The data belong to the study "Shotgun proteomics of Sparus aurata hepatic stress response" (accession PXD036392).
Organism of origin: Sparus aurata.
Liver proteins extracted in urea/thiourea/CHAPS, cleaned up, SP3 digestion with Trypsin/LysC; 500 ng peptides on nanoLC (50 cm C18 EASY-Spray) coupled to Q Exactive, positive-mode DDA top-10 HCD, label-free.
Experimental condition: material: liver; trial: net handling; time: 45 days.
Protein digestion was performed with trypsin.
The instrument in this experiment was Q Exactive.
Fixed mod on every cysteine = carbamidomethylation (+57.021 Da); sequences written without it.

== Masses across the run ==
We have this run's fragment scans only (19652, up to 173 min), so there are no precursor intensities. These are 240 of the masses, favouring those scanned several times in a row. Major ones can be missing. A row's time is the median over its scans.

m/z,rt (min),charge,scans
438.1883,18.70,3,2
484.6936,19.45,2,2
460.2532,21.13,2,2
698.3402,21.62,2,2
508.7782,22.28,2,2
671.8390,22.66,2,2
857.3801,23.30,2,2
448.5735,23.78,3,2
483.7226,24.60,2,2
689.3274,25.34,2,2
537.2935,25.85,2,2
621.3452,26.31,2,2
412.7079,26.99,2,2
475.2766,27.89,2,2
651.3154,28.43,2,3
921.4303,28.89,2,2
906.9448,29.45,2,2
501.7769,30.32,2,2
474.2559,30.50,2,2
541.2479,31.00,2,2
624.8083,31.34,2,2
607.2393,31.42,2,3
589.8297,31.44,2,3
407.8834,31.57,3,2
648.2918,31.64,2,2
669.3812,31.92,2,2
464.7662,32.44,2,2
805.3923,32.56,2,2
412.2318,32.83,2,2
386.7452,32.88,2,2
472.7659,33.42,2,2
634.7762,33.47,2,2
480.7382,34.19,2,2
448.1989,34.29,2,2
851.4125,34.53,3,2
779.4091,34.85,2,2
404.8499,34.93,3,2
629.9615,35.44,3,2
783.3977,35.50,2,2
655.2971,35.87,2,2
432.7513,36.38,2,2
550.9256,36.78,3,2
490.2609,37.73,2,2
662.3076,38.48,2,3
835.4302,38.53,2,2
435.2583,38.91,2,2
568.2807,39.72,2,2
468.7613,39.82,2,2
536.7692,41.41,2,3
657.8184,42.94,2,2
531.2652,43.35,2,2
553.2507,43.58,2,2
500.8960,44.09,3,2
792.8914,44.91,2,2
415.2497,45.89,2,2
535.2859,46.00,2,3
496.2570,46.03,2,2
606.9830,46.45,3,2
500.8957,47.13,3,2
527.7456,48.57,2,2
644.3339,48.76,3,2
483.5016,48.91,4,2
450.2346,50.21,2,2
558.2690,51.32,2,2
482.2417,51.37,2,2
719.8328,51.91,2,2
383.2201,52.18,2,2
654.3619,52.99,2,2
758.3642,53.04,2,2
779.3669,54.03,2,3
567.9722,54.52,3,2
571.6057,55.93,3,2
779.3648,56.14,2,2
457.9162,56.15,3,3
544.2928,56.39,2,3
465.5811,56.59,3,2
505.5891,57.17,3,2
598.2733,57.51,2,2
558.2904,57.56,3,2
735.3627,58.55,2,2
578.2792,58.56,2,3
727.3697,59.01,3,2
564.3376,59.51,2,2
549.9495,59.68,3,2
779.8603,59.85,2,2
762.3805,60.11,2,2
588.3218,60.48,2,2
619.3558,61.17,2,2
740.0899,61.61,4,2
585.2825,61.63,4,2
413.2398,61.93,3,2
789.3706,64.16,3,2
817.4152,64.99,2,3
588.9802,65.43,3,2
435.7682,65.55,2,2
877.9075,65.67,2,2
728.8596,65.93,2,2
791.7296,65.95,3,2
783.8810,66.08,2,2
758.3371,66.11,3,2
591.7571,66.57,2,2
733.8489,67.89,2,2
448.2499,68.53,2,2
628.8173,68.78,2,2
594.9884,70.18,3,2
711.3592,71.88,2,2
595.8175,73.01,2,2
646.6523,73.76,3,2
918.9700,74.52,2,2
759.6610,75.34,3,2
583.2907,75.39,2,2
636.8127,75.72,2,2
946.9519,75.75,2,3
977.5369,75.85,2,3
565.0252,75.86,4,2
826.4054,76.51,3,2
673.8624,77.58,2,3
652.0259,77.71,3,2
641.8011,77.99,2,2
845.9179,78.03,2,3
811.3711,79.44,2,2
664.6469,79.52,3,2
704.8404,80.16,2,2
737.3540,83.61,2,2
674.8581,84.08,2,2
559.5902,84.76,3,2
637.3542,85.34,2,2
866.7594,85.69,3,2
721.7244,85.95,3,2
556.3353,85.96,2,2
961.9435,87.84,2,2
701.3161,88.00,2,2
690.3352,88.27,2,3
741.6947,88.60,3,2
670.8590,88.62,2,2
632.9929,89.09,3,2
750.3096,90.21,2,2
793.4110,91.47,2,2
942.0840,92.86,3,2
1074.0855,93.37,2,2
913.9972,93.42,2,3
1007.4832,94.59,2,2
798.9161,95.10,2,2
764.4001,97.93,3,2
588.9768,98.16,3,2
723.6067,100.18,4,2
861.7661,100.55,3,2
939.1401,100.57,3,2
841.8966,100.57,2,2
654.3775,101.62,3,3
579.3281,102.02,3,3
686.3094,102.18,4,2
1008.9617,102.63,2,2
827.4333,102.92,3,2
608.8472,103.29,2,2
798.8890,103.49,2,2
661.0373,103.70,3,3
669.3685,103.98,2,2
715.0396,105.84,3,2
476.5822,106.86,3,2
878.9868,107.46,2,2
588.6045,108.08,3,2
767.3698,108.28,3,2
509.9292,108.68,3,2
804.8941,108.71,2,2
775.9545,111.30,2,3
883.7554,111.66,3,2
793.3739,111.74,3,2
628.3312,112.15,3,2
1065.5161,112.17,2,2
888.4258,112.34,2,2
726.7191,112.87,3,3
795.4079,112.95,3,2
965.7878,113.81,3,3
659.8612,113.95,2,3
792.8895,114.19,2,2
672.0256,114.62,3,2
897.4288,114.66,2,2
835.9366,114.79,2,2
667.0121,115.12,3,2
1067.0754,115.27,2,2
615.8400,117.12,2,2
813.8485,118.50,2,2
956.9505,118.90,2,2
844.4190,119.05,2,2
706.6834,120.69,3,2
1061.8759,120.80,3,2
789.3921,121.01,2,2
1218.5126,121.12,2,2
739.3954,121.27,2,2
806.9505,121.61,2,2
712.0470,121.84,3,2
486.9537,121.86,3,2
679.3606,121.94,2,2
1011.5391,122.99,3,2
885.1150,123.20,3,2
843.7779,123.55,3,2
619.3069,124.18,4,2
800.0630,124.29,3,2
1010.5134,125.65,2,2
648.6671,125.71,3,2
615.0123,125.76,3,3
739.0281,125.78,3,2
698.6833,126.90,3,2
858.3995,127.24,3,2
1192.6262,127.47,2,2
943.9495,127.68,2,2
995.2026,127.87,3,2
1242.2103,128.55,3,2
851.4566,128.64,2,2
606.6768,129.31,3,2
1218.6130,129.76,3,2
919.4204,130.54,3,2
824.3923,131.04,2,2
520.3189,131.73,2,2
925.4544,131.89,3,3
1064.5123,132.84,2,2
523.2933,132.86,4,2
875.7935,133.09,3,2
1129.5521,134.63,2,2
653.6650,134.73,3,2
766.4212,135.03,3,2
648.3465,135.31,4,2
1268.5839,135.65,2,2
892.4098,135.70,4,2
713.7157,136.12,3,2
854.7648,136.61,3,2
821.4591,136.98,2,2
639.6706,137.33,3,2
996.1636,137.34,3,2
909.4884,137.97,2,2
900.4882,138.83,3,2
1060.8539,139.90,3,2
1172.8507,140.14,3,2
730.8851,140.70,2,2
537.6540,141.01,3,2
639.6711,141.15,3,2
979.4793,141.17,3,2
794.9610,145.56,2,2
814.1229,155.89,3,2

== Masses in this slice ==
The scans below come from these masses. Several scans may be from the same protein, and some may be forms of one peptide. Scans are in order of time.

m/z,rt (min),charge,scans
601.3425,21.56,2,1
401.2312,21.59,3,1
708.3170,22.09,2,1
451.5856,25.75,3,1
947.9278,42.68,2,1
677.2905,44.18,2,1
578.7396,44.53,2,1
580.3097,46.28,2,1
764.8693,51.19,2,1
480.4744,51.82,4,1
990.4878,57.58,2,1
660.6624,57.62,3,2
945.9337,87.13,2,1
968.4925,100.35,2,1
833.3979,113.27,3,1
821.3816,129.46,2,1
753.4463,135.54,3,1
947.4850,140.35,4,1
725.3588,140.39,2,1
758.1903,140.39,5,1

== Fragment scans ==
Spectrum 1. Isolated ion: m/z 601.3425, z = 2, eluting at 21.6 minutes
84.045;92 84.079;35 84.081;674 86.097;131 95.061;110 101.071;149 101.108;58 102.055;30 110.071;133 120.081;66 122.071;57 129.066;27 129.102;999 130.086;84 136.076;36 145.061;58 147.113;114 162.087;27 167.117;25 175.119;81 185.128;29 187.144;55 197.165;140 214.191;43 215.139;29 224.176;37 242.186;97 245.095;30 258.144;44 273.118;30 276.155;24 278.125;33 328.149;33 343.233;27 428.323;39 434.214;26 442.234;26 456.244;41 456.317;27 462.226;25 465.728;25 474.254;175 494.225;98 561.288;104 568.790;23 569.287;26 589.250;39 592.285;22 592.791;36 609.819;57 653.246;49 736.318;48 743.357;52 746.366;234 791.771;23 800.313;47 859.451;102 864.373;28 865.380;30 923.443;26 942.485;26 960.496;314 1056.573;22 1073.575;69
Fragment assignments:
mz,ion
147.113,y1
276.155,y2
474.254,y4
561.288,y5
746.366,y7
859.451,y8
960.496,y9
1073.575,y10
242.186,b2
343.233,b3
456.317,b4
129.102,y1-H2O
130.086,y1-NH3
258.144,y2-H2O
456.244,y4-H2O
942.485,y9-H2O
224.176,b2-H2O
101.108,a1
214.191,a2
428.323,a4
273.118,internal-GQS
328.149,internal-PTE
84.045,imm E-H2O
84.081,imm K-NH3
86.097,imm L/I
101.071,imm Q
102.055,imm E
Top candidate: KITIGQSPTEK, 0.99

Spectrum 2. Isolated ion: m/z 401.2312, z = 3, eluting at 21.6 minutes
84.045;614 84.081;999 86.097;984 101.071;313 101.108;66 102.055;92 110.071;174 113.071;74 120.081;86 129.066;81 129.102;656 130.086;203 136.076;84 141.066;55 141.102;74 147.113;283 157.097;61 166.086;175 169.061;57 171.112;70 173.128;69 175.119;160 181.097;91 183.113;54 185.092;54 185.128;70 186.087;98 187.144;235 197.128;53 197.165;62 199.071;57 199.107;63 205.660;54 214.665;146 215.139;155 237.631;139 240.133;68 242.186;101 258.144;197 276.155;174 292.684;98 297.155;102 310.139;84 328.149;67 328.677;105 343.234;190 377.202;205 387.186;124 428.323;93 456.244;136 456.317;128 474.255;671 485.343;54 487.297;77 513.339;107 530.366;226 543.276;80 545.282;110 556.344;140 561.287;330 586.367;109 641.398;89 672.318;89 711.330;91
Same neutral mass as scan 1, in a different charge state and at about the same time. Recurring here: scan 1's b2, b3, b4, y1, y2, y4 and y5.
Fragment assignments:
mz,ion
147.113,y1
276.155,y2
377.202,y3
474.255,y4
237.631,y4++
561.287,y5
242.186,b2
343.234,b3
456.317,b4
513.339,b5
641.398,b6
129.102,y1-H2O
130.086,y1-NH3
258.144,y2-H2O
456.244,y4-H2O
543.276,y5-H2O
672.318,y6-NH3
101.108,a1
428.323,a4
485.343,a5
310.139,internal-PTE-H2O
328.149,internal-PTE
84.045,imm E-H2O
84.081,imm K-NH3
86.097,imm L/I
101.071,imm Q
102.055,imm E
Top candidate: KITIGQSPTEK, 0.99

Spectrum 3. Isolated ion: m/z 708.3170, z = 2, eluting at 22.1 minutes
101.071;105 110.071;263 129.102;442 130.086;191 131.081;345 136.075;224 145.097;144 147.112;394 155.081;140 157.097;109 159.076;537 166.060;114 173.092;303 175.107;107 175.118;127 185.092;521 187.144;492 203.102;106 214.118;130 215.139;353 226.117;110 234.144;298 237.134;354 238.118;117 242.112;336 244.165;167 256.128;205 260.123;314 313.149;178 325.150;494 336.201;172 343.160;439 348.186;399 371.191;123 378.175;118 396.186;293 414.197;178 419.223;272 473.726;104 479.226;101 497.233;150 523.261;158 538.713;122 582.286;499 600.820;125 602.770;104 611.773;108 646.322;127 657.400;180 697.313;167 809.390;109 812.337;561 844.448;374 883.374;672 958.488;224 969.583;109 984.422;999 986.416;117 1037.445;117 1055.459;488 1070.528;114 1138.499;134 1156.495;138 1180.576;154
Fragment assignments:
mz,ion
147.112,y1
234.144,y2
348.186,y3
419.223,y4
582.286,y5
697.313,y6
812.337,y7
883.374,y8
984.422,y9
1055.459,y10
159.076,b2
260.123,b3
129.102,y1-H2O
130.086,y1-NH3
1037.445,y10-H2O
1138.499,y11-H2O
242.112,b3-H2O
343.160,b4-H2O
414.197,b5-H2O
131.081,a2
145.097,internal-AT-CO
155.081,internal-AT-H2O
173.092,internal-AT
175.107,internal-TT-CO
185.092,internal-TT-H2O
203.102,internal-TT
136.075,imm Y
Top candidate: SATTATADDYANSK, 0.99

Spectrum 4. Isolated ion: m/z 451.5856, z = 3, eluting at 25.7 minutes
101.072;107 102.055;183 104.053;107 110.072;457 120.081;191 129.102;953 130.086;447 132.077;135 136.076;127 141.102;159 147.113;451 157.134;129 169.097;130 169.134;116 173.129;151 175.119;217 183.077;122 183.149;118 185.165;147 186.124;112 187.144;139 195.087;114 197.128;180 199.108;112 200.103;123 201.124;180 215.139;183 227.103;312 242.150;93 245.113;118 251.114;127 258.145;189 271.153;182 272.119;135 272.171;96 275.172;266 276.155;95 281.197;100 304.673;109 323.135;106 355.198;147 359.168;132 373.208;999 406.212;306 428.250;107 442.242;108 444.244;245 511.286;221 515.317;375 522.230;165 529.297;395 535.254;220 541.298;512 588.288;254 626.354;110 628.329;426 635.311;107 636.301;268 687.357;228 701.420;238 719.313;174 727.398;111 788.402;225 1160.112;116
Fragment assignments:
mz,ion
147.113,y1
276.155,y2
373.208,y3
444.244,y4
541.298,y5
271.153,y5++
628.329,y6
727.398,y7
186.124,b2
428.250,b4
529.297,b5
626.354,b6
129.102,y1-H2O
130.086,y1-NH3
258.145,y2-H2O
355.198,y3-H2O
169.097,b2-NH3
281.197,b3-H2O
141.102,b3-H2O++
511.286,b5-H2O
304.673,b6-H2O++
102.055,imm E
Top candidate: GKLETPVSPAPEK, 0.99
Likely co-fragmented peptide: NQAHGPLTEMGAK, 3+, precursor 451.89. Ions: y3 275.172, y4 406.212, y5 535.254, y6 636.301

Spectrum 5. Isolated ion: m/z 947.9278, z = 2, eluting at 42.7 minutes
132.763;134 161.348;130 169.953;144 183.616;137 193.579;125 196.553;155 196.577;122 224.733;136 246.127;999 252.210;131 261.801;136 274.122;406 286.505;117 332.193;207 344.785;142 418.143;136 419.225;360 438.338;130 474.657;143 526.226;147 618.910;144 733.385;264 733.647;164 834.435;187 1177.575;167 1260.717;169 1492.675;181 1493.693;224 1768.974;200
Fragment assignments:
mz,ion
332.193,y4
419.225,y5
733.385,y8
834.435,y9
1492.675,y16
274.122,b2
246.127,a2
Top candidate: CIEGSGDQVDTSNLSGGAK, 0.90

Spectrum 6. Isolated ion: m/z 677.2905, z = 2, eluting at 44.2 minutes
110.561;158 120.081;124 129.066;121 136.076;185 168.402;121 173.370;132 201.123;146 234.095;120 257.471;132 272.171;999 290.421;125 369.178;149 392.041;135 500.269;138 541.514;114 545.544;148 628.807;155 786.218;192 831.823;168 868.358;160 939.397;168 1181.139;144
Fragment assignments:
mz,ion
272.171,y2
868.358,y7
939.397,y8
136.076,imm Y
Top candidate: EGDIASCYADPR, 0.90

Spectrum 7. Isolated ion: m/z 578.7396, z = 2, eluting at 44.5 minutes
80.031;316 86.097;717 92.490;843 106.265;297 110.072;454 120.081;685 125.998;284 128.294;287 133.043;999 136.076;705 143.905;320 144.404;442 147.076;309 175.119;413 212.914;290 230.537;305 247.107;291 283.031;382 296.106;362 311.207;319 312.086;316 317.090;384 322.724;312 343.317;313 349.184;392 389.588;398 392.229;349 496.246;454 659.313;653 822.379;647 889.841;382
Fragment assignments:
mz,ion
175.119,y1
349.184,y3
496.246,y4
659.313,y5
822.379,y6
317.090,b3-H2O
147.076,a2
120.081,imm F
133.043,imm C(cam)
136.076,imm Y
Top candidate: SSCYYFSSR, 0.99

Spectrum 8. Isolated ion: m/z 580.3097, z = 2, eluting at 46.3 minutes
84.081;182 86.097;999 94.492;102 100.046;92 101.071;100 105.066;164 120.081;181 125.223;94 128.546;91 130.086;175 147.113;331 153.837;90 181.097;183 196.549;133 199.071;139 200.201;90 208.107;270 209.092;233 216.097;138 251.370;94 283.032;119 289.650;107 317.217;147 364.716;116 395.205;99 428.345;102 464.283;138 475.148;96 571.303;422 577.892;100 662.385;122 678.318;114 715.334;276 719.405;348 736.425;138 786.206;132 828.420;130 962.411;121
Fragment assignments:
mz,ion
147.113,y1
317.217,y3
464.283,y4
662.385,y6
719.405,y7
130.086,y1-NH3
208.107,b2-H2O
209.092,b2-NH3
678.318,b7-H2O
101.071,a1
571.303,parent-H2O++
216.097,internal-SQ
84.081,imm K-NH3
86.097,imm L/I
120.081,imm F
Top candidate: QPSQGPTFGIK, 0.85

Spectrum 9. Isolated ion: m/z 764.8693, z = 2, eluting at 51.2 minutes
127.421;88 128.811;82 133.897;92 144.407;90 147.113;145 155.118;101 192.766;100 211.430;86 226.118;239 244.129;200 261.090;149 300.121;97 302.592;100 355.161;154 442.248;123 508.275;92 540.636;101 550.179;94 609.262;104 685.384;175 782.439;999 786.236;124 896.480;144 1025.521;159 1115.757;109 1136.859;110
Fragment assignments:
mz,ion
147.113,y1
685.384,y6
782.439,y7
896.480,y8
1025.521,y9
244.129,b3
226.118,b3-H2O
261.090,internal-ME
508.275,internal-PPEAL
Top candidate: GSVMEENPPEALQK, 0.90

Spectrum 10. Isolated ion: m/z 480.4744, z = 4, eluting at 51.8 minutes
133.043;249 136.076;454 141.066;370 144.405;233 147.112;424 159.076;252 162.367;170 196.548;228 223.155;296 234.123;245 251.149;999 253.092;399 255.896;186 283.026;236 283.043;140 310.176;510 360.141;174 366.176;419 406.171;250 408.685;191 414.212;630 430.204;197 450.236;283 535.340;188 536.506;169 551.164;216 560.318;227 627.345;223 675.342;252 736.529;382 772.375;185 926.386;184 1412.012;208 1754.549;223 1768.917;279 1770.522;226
Fragment assignments:
mz,ion
147.112,y1
310.176,y2
560.318,y4
675.342,y5
251.149,b2
414.212,b3
450.236,y7-NH3++
223.155,a2
366.176,internal-LDH
133.043,imm C(cam)
136.076,imm Y
Top candidate: LHYQDCGEQLDHIYK, 0.90

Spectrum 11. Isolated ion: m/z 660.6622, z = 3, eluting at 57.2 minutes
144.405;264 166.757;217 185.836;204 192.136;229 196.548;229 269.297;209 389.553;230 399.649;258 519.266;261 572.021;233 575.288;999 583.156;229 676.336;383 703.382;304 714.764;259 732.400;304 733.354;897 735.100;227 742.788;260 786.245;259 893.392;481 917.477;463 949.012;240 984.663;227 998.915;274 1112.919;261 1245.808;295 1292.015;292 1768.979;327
Fragment assignments:
mz,ion
575.288,y5
676.336,y6
733.354,y7
893.392,y8
519.266,b5
703.382,b7
917.477,b9
Top candidate: GQPHVLAVDLGCGTGQNTR, 0.90

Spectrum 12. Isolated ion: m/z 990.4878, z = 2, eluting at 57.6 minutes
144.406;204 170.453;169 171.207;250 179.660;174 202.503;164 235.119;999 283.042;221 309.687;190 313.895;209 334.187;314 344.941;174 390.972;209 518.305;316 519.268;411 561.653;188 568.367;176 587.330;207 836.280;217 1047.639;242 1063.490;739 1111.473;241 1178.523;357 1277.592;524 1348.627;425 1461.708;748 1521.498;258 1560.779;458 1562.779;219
Fragment assignments:
mz,ion
1063.490,y10
1178.523,y11
1277.592,y12
1348.627,y13
1461.708,y14
1560.779,y15
519.268,b5
235.119,internal-PH
334.187,internal-PHV
518.305,internal-PHVLA
Top candidate: GQPHVLAVDLGCGTGQNTR, 0.90

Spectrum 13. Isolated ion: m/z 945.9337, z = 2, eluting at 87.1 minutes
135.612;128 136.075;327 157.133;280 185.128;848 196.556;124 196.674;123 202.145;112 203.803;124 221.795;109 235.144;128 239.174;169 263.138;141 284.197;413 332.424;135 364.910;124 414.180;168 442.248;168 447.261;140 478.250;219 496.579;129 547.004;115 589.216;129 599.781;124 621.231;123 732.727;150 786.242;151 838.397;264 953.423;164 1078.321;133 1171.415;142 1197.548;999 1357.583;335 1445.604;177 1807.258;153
Fragment assignments:
mz,ion
478.250,y4
838.397,y7
953.423,y8
1197.548,y10
1357.583,y11
185.128,b2
284.197,b3
447.261,b4
157.133,a2
235.144,internal-VY-CO
263.138,internal-VY
621.231,internal-PFDCT
136.075,imm Y
Top candidate: IAVYSCPFDCTVTETK, 0.99

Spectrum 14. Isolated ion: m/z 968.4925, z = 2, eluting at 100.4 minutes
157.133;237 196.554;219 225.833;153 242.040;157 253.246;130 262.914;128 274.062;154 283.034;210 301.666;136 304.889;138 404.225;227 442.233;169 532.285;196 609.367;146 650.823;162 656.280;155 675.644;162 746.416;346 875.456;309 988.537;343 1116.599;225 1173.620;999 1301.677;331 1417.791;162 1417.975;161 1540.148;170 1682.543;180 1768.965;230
Fragment assignments:
mz,ion
404.225,y3
532.285,y4
746.416,y6
875.456,y7
988.537,y8
1116.599,y9
1173.620,y10
1301.677,y11
157.133,a2
Top candidate: ALTDSFQGQIETLQTQR, 0.99

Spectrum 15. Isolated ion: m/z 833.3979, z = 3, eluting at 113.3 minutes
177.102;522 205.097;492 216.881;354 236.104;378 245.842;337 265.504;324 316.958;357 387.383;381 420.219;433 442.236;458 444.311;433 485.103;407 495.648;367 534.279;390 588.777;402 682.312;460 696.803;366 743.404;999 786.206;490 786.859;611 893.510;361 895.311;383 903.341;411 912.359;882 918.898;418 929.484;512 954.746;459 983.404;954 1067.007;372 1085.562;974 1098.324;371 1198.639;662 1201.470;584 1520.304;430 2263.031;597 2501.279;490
Fragment assignments:
mz,ion
420.219,y4
912.359,y8
983.404,y9
1201.470,y11
743.404,b7
1085.562,b11
1198.639,b12
534.279,b11-H2O++
Top candidate: RSALDSLPSSAIVSMACCATGSTR, 0.90

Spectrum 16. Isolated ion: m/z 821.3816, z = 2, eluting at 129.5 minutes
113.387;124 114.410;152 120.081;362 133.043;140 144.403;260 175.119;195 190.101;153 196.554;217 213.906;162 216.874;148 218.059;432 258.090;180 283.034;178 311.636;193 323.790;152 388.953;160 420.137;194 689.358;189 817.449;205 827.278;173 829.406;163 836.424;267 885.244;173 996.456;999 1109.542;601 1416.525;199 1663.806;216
Fragment assignments:
mz,ion
175.119,y1
689.358,y6
836.424,y7
996.456,y8
1109.542,y9
218.059,b2
420.137,b4
120.081,imm F
133.043,imm C(cam)
Top candidate: GCMALLCFTLDNAR, 0.99

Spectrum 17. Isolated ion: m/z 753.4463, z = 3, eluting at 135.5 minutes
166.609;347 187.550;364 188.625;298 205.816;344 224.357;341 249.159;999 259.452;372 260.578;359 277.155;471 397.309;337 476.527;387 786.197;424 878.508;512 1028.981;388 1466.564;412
Fragment assignments:
mz,ion
878.508,y15++
277.155,b2
249.159,a2
Top candidate: IYILDLLHPRPTPVELQIK, 0.60

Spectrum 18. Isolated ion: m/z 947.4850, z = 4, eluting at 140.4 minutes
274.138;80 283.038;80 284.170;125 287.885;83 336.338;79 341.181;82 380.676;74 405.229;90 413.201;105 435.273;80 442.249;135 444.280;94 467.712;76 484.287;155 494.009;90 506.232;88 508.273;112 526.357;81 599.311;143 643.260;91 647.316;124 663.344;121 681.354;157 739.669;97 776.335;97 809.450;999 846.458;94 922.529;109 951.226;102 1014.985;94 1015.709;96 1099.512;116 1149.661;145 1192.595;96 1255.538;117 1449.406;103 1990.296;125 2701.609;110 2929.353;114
Fragment assignments:
mz,ion
284.170,y2
484.287,y4
599.311,y5
809.450,y7
405.229,y7++
922.529,y8
1149.661,y10
274.138,b3
643.260,b6-H2O
1192.595,b11-H2O
647.316,b12-H2O++
413.201,internal-PLDS
663.344,internal-PLDSIH
Top candidate: TATEEEVLHSITEVNENSSFHGLIVQLPLDSIHK, 0.60

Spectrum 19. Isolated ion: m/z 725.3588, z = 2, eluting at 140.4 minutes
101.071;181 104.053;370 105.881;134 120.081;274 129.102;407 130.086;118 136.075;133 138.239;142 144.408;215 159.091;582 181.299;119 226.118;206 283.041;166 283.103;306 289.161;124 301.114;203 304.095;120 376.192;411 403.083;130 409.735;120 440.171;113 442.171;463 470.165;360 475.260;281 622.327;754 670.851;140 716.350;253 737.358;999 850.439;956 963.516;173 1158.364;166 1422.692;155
Fragment assignments:
mz,ion
289.161,y2
376.192,y3
475.260,y4
622.327,y5
737.358,y6
850.439,y7
963.516,y8
301.114,b3
283.103,b3-H2O
470.165,b4-NH3
101.071,a1
716.350,parent-H2O++
120.081,imm F
159.091,imm W
Top candidate: QGDWLIDFVSNR, 0.99

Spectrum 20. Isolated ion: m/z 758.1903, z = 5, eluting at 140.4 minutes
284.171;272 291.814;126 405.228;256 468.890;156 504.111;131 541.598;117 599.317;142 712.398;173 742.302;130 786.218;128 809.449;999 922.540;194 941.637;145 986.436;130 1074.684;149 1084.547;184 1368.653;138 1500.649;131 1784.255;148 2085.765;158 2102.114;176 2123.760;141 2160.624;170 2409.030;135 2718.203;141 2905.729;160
Fragment assignments:
mz,ion
284.171,y2
599.317,y5
712.398,y6
809.449,y7
405.228,y7++
922.540,y8
Top candidate: TATEEEVLHSITEVNENSSFHGLIVQLPLDSIHK, 0.60

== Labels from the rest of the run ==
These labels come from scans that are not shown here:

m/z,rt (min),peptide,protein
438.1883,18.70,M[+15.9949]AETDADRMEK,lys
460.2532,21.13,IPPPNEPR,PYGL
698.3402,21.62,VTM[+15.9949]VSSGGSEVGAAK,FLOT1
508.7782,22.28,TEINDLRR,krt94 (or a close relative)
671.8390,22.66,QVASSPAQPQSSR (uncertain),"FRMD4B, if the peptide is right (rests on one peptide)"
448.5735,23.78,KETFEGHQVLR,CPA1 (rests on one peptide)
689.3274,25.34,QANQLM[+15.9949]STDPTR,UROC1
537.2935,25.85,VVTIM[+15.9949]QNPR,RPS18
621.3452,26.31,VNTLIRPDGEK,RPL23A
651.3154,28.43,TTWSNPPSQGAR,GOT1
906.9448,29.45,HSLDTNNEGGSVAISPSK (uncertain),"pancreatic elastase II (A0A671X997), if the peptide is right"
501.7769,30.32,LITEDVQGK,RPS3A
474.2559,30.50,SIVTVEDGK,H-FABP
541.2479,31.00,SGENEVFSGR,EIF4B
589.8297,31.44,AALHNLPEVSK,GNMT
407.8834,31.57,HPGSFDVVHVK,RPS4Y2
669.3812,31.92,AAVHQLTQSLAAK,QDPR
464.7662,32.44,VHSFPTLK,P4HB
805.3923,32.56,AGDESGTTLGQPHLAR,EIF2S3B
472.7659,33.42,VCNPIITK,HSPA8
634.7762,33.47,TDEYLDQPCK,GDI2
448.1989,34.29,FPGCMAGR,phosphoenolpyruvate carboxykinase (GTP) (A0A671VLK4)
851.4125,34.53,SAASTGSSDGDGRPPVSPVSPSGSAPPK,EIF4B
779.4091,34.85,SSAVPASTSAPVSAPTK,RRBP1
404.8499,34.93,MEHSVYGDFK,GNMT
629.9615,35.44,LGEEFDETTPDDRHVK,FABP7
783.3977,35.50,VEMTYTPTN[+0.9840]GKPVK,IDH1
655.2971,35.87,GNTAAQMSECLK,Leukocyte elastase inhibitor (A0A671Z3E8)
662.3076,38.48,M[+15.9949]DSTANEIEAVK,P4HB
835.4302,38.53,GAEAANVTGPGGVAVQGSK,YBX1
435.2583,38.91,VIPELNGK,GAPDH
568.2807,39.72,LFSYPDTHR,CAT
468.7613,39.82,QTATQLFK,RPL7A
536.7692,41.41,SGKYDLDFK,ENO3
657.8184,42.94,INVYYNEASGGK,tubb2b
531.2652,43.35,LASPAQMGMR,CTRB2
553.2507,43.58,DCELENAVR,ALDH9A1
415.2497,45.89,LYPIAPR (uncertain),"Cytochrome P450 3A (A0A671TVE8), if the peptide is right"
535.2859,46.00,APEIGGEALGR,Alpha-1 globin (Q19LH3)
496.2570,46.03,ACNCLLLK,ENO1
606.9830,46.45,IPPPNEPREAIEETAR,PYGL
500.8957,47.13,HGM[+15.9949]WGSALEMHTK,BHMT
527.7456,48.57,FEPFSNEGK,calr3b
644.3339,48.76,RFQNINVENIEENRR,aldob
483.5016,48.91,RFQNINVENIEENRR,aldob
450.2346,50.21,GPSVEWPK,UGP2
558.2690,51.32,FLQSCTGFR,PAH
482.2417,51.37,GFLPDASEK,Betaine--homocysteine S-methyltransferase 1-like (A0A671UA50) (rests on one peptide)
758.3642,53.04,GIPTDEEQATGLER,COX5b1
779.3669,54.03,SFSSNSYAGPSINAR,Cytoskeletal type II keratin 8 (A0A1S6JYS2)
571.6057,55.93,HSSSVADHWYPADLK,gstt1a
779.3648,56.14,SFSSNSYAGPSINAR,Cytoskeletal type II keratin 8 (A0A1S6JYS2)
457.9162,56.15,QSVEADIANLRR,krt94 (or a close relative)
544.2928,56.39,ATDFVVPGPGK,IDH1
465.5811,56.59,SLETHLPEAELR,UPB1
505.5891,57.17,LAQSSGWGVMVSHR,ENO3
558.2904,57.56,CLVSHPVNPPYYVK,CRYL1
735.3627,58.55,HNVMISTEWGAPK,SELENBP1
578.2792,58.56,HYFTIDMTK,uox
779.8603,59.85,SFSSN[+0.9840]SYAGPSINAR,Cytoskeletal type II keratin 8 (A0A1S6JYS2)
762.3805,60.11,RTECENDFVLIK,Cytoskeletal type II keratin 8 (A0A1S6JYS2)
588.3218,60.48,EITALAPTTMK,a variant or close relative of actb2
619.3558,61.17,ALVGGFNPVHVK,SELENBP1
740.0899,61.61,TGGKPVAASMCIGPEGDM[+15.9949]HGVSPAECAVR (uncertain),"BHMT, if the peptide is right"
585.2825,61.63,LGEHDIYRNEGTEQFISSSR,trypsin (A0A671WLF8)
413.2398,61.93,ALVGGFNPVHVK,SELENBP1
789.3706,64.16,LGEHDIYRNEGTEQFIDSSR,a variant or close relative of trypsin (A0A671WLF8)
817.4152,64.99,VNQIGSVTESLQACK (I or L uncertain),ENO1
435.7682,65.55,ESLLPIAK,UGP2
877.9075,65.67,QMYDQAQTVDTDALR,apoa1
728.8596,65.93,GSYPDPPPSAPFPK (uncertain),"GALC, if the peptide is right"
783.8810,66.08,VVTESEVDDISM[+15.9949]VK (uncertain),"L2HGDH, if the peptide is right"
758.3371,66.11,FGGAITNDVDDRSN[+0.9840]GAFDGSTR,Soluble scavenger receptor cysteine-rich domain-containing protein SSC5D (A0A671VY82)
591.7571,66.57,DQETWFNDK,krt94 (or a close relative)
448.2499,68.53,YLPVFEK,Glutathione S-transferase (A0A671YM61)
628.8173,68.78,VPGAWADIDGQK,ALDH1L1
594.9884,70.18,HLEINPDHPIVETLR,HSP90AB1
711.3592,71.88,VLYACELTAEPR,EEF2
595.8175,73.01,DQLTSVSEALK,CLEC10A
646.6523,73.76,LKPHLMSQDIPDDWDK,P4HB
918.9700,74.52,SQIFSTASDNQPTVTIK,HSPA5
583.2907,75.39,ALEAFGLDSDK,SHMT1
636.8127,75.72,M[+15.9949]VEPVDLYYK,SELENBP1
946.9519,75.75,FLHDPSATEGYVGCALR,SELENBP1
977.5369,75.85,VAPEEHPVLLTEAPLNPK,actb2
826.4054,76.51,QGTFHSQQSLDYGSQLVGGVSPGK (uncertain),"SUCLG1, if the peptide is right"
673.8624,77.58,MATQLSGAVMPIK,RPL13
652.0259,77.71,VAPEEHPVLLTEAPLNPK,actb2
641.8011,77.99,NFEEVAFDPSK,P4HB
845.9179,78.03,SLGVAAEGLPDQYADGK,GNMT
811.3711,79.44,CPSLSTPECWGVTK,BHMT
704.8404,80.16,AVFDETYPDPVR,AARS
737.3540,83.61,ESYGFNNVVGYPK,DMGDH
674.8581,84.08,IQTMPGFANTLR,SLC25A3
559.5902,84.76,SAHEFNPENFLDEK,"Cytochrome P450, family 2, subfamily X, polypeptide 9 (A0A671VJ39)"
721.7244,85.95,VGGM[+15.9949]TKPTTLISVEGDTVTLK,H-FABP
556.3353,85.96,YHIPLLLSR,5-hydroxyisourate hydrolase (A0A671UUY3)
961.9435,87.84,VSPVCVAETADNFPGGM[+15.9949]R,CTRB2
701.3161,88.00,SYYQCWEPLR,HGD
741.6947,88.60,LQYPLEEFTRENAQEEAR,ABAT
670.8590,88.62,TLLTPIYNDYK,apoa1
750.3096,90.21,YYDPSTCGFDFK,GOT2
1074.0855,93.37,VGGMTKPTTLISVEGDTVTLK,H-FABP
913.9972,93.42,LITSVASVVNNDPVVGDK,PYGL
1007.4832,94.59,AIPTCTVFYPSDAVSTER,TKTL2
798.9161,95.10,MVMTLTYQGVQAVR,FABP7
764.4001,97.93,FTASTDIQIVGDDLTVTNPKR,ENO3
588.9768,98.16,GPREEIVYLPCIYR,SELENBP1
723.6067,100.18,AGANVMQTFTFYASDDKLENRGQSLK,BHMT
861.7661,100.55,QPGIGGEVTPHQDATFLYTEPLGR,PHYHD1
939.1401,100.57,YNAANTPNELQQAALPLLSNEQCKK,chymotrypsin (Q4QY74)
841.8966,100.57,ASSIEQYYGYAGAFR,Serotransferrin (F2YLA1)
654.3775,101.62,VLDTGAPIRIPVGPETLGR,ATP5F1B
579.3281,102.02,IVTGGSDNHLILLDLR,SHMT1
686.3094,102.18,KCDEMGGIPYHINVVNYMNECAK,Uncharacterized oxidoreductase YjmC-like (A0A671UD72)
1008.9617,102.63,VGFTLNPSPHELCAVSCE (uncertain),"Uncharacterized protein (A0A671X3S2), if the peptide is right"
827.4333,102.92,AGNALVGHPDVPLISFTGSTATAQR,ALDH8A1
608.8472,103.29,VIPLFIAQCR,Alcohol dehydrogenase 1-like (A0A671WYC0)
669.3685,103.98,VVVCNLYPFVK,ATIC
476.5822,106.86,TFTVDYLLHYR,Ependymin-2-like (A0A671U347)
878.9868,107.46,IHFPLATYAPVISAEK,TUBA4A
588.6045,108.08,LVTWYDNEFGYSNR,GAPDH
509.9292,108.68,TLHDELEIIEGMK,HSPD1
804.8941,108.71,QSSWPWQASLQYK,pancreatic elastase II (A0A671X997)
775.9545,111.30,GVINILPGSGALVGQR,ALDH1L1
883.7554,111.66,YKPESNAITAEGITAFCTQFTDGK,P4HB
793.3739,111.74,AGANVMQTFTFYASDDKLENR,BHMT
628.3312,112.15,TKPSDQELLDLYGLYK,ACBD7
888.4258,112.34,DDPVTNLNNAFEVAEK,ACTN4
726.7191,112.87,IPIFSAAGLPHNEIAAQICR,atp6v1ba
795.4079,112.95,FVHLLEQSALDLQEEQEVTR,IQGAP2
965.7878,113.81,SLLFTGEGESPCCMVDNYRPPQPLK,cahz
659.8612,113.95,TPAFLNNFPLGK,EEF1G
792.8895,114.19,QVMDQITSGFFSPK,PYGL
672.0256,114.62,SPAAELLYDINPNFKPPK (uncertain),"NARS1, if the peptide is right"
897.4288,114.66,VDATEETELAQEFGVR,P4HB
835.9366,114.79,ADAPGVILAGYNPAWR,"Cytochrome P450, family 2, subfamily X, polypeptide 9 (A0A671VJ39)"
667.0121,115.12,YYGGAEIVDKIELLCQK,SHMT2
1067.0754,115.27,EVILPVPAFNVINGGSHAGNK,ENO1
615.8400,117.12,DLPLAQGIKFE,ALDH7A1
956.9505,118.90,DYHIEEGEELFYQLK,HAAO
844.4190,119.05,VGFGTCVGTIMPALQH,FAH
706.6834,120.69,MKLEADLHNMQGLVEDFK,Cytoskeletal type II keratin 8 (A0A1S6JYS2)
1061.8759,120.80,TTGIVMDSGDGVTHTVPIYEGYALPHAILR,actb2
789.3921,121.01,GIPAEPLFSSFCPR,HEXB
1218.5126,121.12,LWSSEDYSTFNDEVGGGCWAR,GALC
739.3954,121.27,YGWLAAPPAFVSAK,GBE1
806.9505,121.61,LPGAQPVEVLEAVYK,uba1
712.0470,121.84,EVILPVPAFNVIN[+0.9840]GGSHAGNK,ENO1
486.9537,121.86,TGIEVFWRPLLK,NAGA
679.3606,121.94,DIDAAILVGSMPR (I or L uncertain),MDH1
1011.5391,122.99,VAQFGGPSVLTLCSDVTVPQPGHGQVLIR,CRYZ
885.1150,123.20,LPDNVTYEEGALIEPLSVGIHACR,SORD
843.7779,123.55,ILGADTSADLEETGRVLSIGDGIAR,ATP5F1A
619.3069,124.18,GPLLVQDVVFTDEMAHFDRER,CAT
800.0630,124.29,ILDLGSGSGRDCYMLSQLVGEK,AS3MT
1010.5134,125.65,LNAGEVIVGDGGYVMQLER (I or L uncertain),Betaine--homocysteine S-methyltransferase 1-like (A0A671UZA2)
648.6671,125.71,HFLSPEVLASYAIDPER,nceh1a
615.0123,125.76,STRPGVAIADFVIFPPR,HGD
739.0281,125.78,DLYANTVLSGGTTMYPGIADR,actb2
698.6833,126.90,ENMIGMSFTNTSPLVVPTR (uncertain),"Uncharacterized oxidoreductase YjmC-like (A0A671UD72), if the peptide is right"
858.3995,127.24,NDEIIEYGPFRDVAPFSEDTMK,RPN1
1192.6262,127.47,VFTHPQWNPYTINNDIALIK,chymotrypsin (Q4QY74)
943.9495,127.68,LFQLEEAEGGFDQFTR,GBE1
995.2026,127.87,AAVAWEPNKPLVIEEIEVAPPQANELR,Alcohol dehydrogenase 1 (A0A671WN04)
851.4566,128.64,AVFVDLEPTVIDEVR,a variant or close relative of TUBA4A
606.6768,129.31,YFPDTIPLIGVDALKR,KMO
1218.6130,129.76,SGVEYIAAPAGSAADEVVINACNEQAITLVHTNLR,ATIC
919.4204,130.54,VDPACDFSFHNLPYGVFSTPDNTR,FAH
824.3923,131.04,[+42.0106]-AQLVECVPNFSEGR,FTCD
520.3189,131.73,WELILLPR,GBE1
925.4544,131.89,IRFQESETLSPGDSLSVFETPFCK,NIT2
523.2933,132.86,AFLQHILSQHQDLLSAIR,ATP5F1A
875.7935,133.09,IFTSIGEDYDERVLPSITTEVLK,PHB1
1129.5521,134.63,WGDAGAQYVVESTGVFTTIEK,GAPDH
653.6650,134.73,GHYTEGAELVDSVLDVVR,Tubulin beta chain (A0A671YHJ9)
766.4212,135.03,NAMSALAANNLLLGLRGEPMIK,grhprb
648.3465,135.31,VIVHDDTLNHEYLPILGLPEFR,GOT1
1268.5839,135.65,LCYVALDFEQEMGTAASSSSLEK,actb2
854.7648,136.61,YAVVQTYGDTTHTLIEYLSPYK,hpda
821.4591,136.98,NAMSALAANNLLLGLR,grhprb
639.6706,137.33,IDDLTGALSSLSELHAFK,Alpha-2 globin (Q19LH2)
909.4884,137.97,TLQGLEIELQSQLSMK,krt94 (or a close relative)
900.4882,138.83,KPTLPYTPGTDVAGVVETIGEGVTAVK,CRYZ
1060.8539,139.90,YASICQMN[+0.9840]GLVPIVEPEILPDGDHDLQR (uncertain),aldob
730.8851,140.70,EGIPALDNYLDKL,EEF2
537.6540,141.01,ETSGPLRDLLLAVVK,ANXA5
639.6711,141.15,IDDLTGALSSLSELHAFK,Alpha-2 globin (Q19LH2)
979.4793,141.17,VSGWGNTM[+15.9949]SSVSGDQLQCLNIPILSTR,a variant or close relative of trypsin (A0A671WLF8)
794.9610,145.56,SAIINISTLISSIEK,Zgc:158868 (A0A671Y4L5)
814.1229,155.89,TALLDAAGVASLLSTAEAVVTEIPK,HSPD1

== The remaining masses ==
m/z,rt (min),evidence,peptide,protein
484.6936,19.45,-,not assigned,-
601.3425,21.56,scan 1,KITIGQSPTEK,MTHFD1
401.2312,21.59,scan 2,KITIGQSPTEK,MTHFD1
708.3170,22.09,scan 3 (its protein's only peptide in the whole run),SATTATADDYANSK,TOE1 (rests on one peptide)
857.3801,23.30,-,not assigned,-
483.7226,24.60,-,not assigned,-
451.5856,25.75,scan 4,GKLETPVSPAPEK,MACROH2A1
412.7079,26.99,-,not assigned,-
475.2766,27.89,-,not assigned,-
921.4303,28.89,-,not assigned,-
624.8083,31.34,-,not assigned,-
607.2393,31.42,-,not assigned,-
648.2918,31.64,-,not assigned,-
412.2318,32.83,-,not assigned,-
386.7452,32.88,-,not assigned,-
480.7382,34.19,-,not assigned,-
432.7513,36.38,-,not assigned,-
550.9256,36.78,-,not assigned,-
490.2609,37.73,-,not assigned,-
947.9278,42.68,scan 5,CIEGSGDQVDTSNLSGGAK,Dynamin-2 (A0A671X3G6)
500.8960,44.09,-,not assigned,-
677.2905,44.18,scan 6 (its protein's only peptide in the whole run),EGDIASCYADPR,GALE (rests on one peptide)
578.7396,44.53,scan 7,SSCYYFSSR,C-type lectin domain family 4 member M-like (A0A671U6R0)
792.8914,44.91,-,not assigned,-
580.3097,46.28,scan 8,QPSQGPTFGIK,MTHFD1
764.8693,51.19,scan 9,GSVMEENPPEALQK,AGL
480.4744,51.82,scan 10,LHYQDCGEQLDHIYK,Zgc:162396 (A0A671VYS5)
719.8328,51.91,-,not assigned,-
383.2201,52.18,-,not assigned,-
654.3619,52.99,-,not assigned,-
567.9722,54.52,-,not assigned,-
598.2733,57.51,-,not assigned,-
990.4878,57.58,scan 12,GQPHVLAVDLGCGTGQNTR,Zgc:162396 (A0A671VYS5)
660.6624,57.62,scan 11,GQPHVLAVDLGCGTGQNTR,Zgc:162396 (A0A671VYS5)
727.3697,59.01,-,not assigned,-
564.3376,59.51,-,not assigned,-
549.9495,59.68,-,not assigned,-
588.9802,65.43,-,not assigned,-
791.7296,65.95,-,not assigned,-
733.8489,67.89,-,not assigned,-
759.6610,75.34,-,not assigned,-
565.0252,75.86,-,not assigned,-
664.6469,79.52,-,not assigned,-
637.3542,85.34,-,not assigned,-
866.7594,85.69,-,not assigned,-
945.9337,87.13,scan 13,IAVYSCPFDCTVTETK,CCT8
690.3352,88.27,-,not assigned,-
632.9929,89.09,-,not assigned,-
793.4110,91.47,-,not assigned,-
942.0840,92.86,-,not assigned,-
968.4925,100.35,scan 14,ALTDSFQGQIETLQTQR,C-type lectin domain family 4 member M-like (A0A671U6R0)
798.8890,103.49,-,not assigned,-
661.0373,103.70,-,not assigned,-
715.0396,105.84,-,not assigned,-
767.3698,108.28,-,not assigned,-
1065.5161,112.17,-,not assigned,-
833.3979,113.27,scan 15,RSALDSLPSSAIVSMACCATGSTR,AGL
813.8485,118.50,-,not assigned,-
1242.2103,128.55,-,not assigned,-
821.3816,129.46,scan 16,GCMALLCFTLDNAR,Zgc:162396 (A0A671VYS5)
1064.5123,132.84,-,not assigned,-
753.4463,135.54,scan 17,IYILDLLHPRPTPVELQIK (uncertain),"Paraoxonase (A0A671TVX3), if the peptide is right"
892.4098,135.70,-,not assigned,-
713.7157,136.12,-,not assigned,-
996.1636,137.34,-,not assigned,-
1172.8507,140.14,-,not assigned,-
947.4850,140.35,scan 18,TATEEEVLHSITEVNENSSFHGLIVQLPLDSIHK (uncertain),"MTHFD1, if the peptide is right"
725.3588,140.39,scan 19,QGDWLIDFVSNR,AGL
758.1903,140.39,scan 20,TATEEEVLHSITEVNENSSFHGLIVQLPLDSIHK (uncertain),"MTHFD1, if the peptide is right"

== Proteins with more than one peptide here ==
- Scans 1, 2 and 8: 2 peptides of C-1-tetrahydrofolate synthase, cytoplasmic (MTHFD1, A0A671XDP2). These scans cover residues 410-420 and 542-552 of its 934 residues. Scans 18 and 20 may belong here too.
- Scans 7 and 14: 2 peptides of C-type lectin domain family 4 member M-like (LOC115566268, A0A671U6R0). These scans cover residues 135-151 and 177-185 of its 311 residues.
- Scans 9, 15 and 19: 3 peptides of Glycogen debranching enzyme (AGL, A0A671UB96). These scans cover residues 636-659, 878-891 and 963-974 of its 1536 residues.
- Scans 10, 11, 12 and 16: 3 peptides of Zgc:162396 (zgc:162396, A0A671VYS5). These scans cover residues 39-57 and 134-162 of its 272 residues.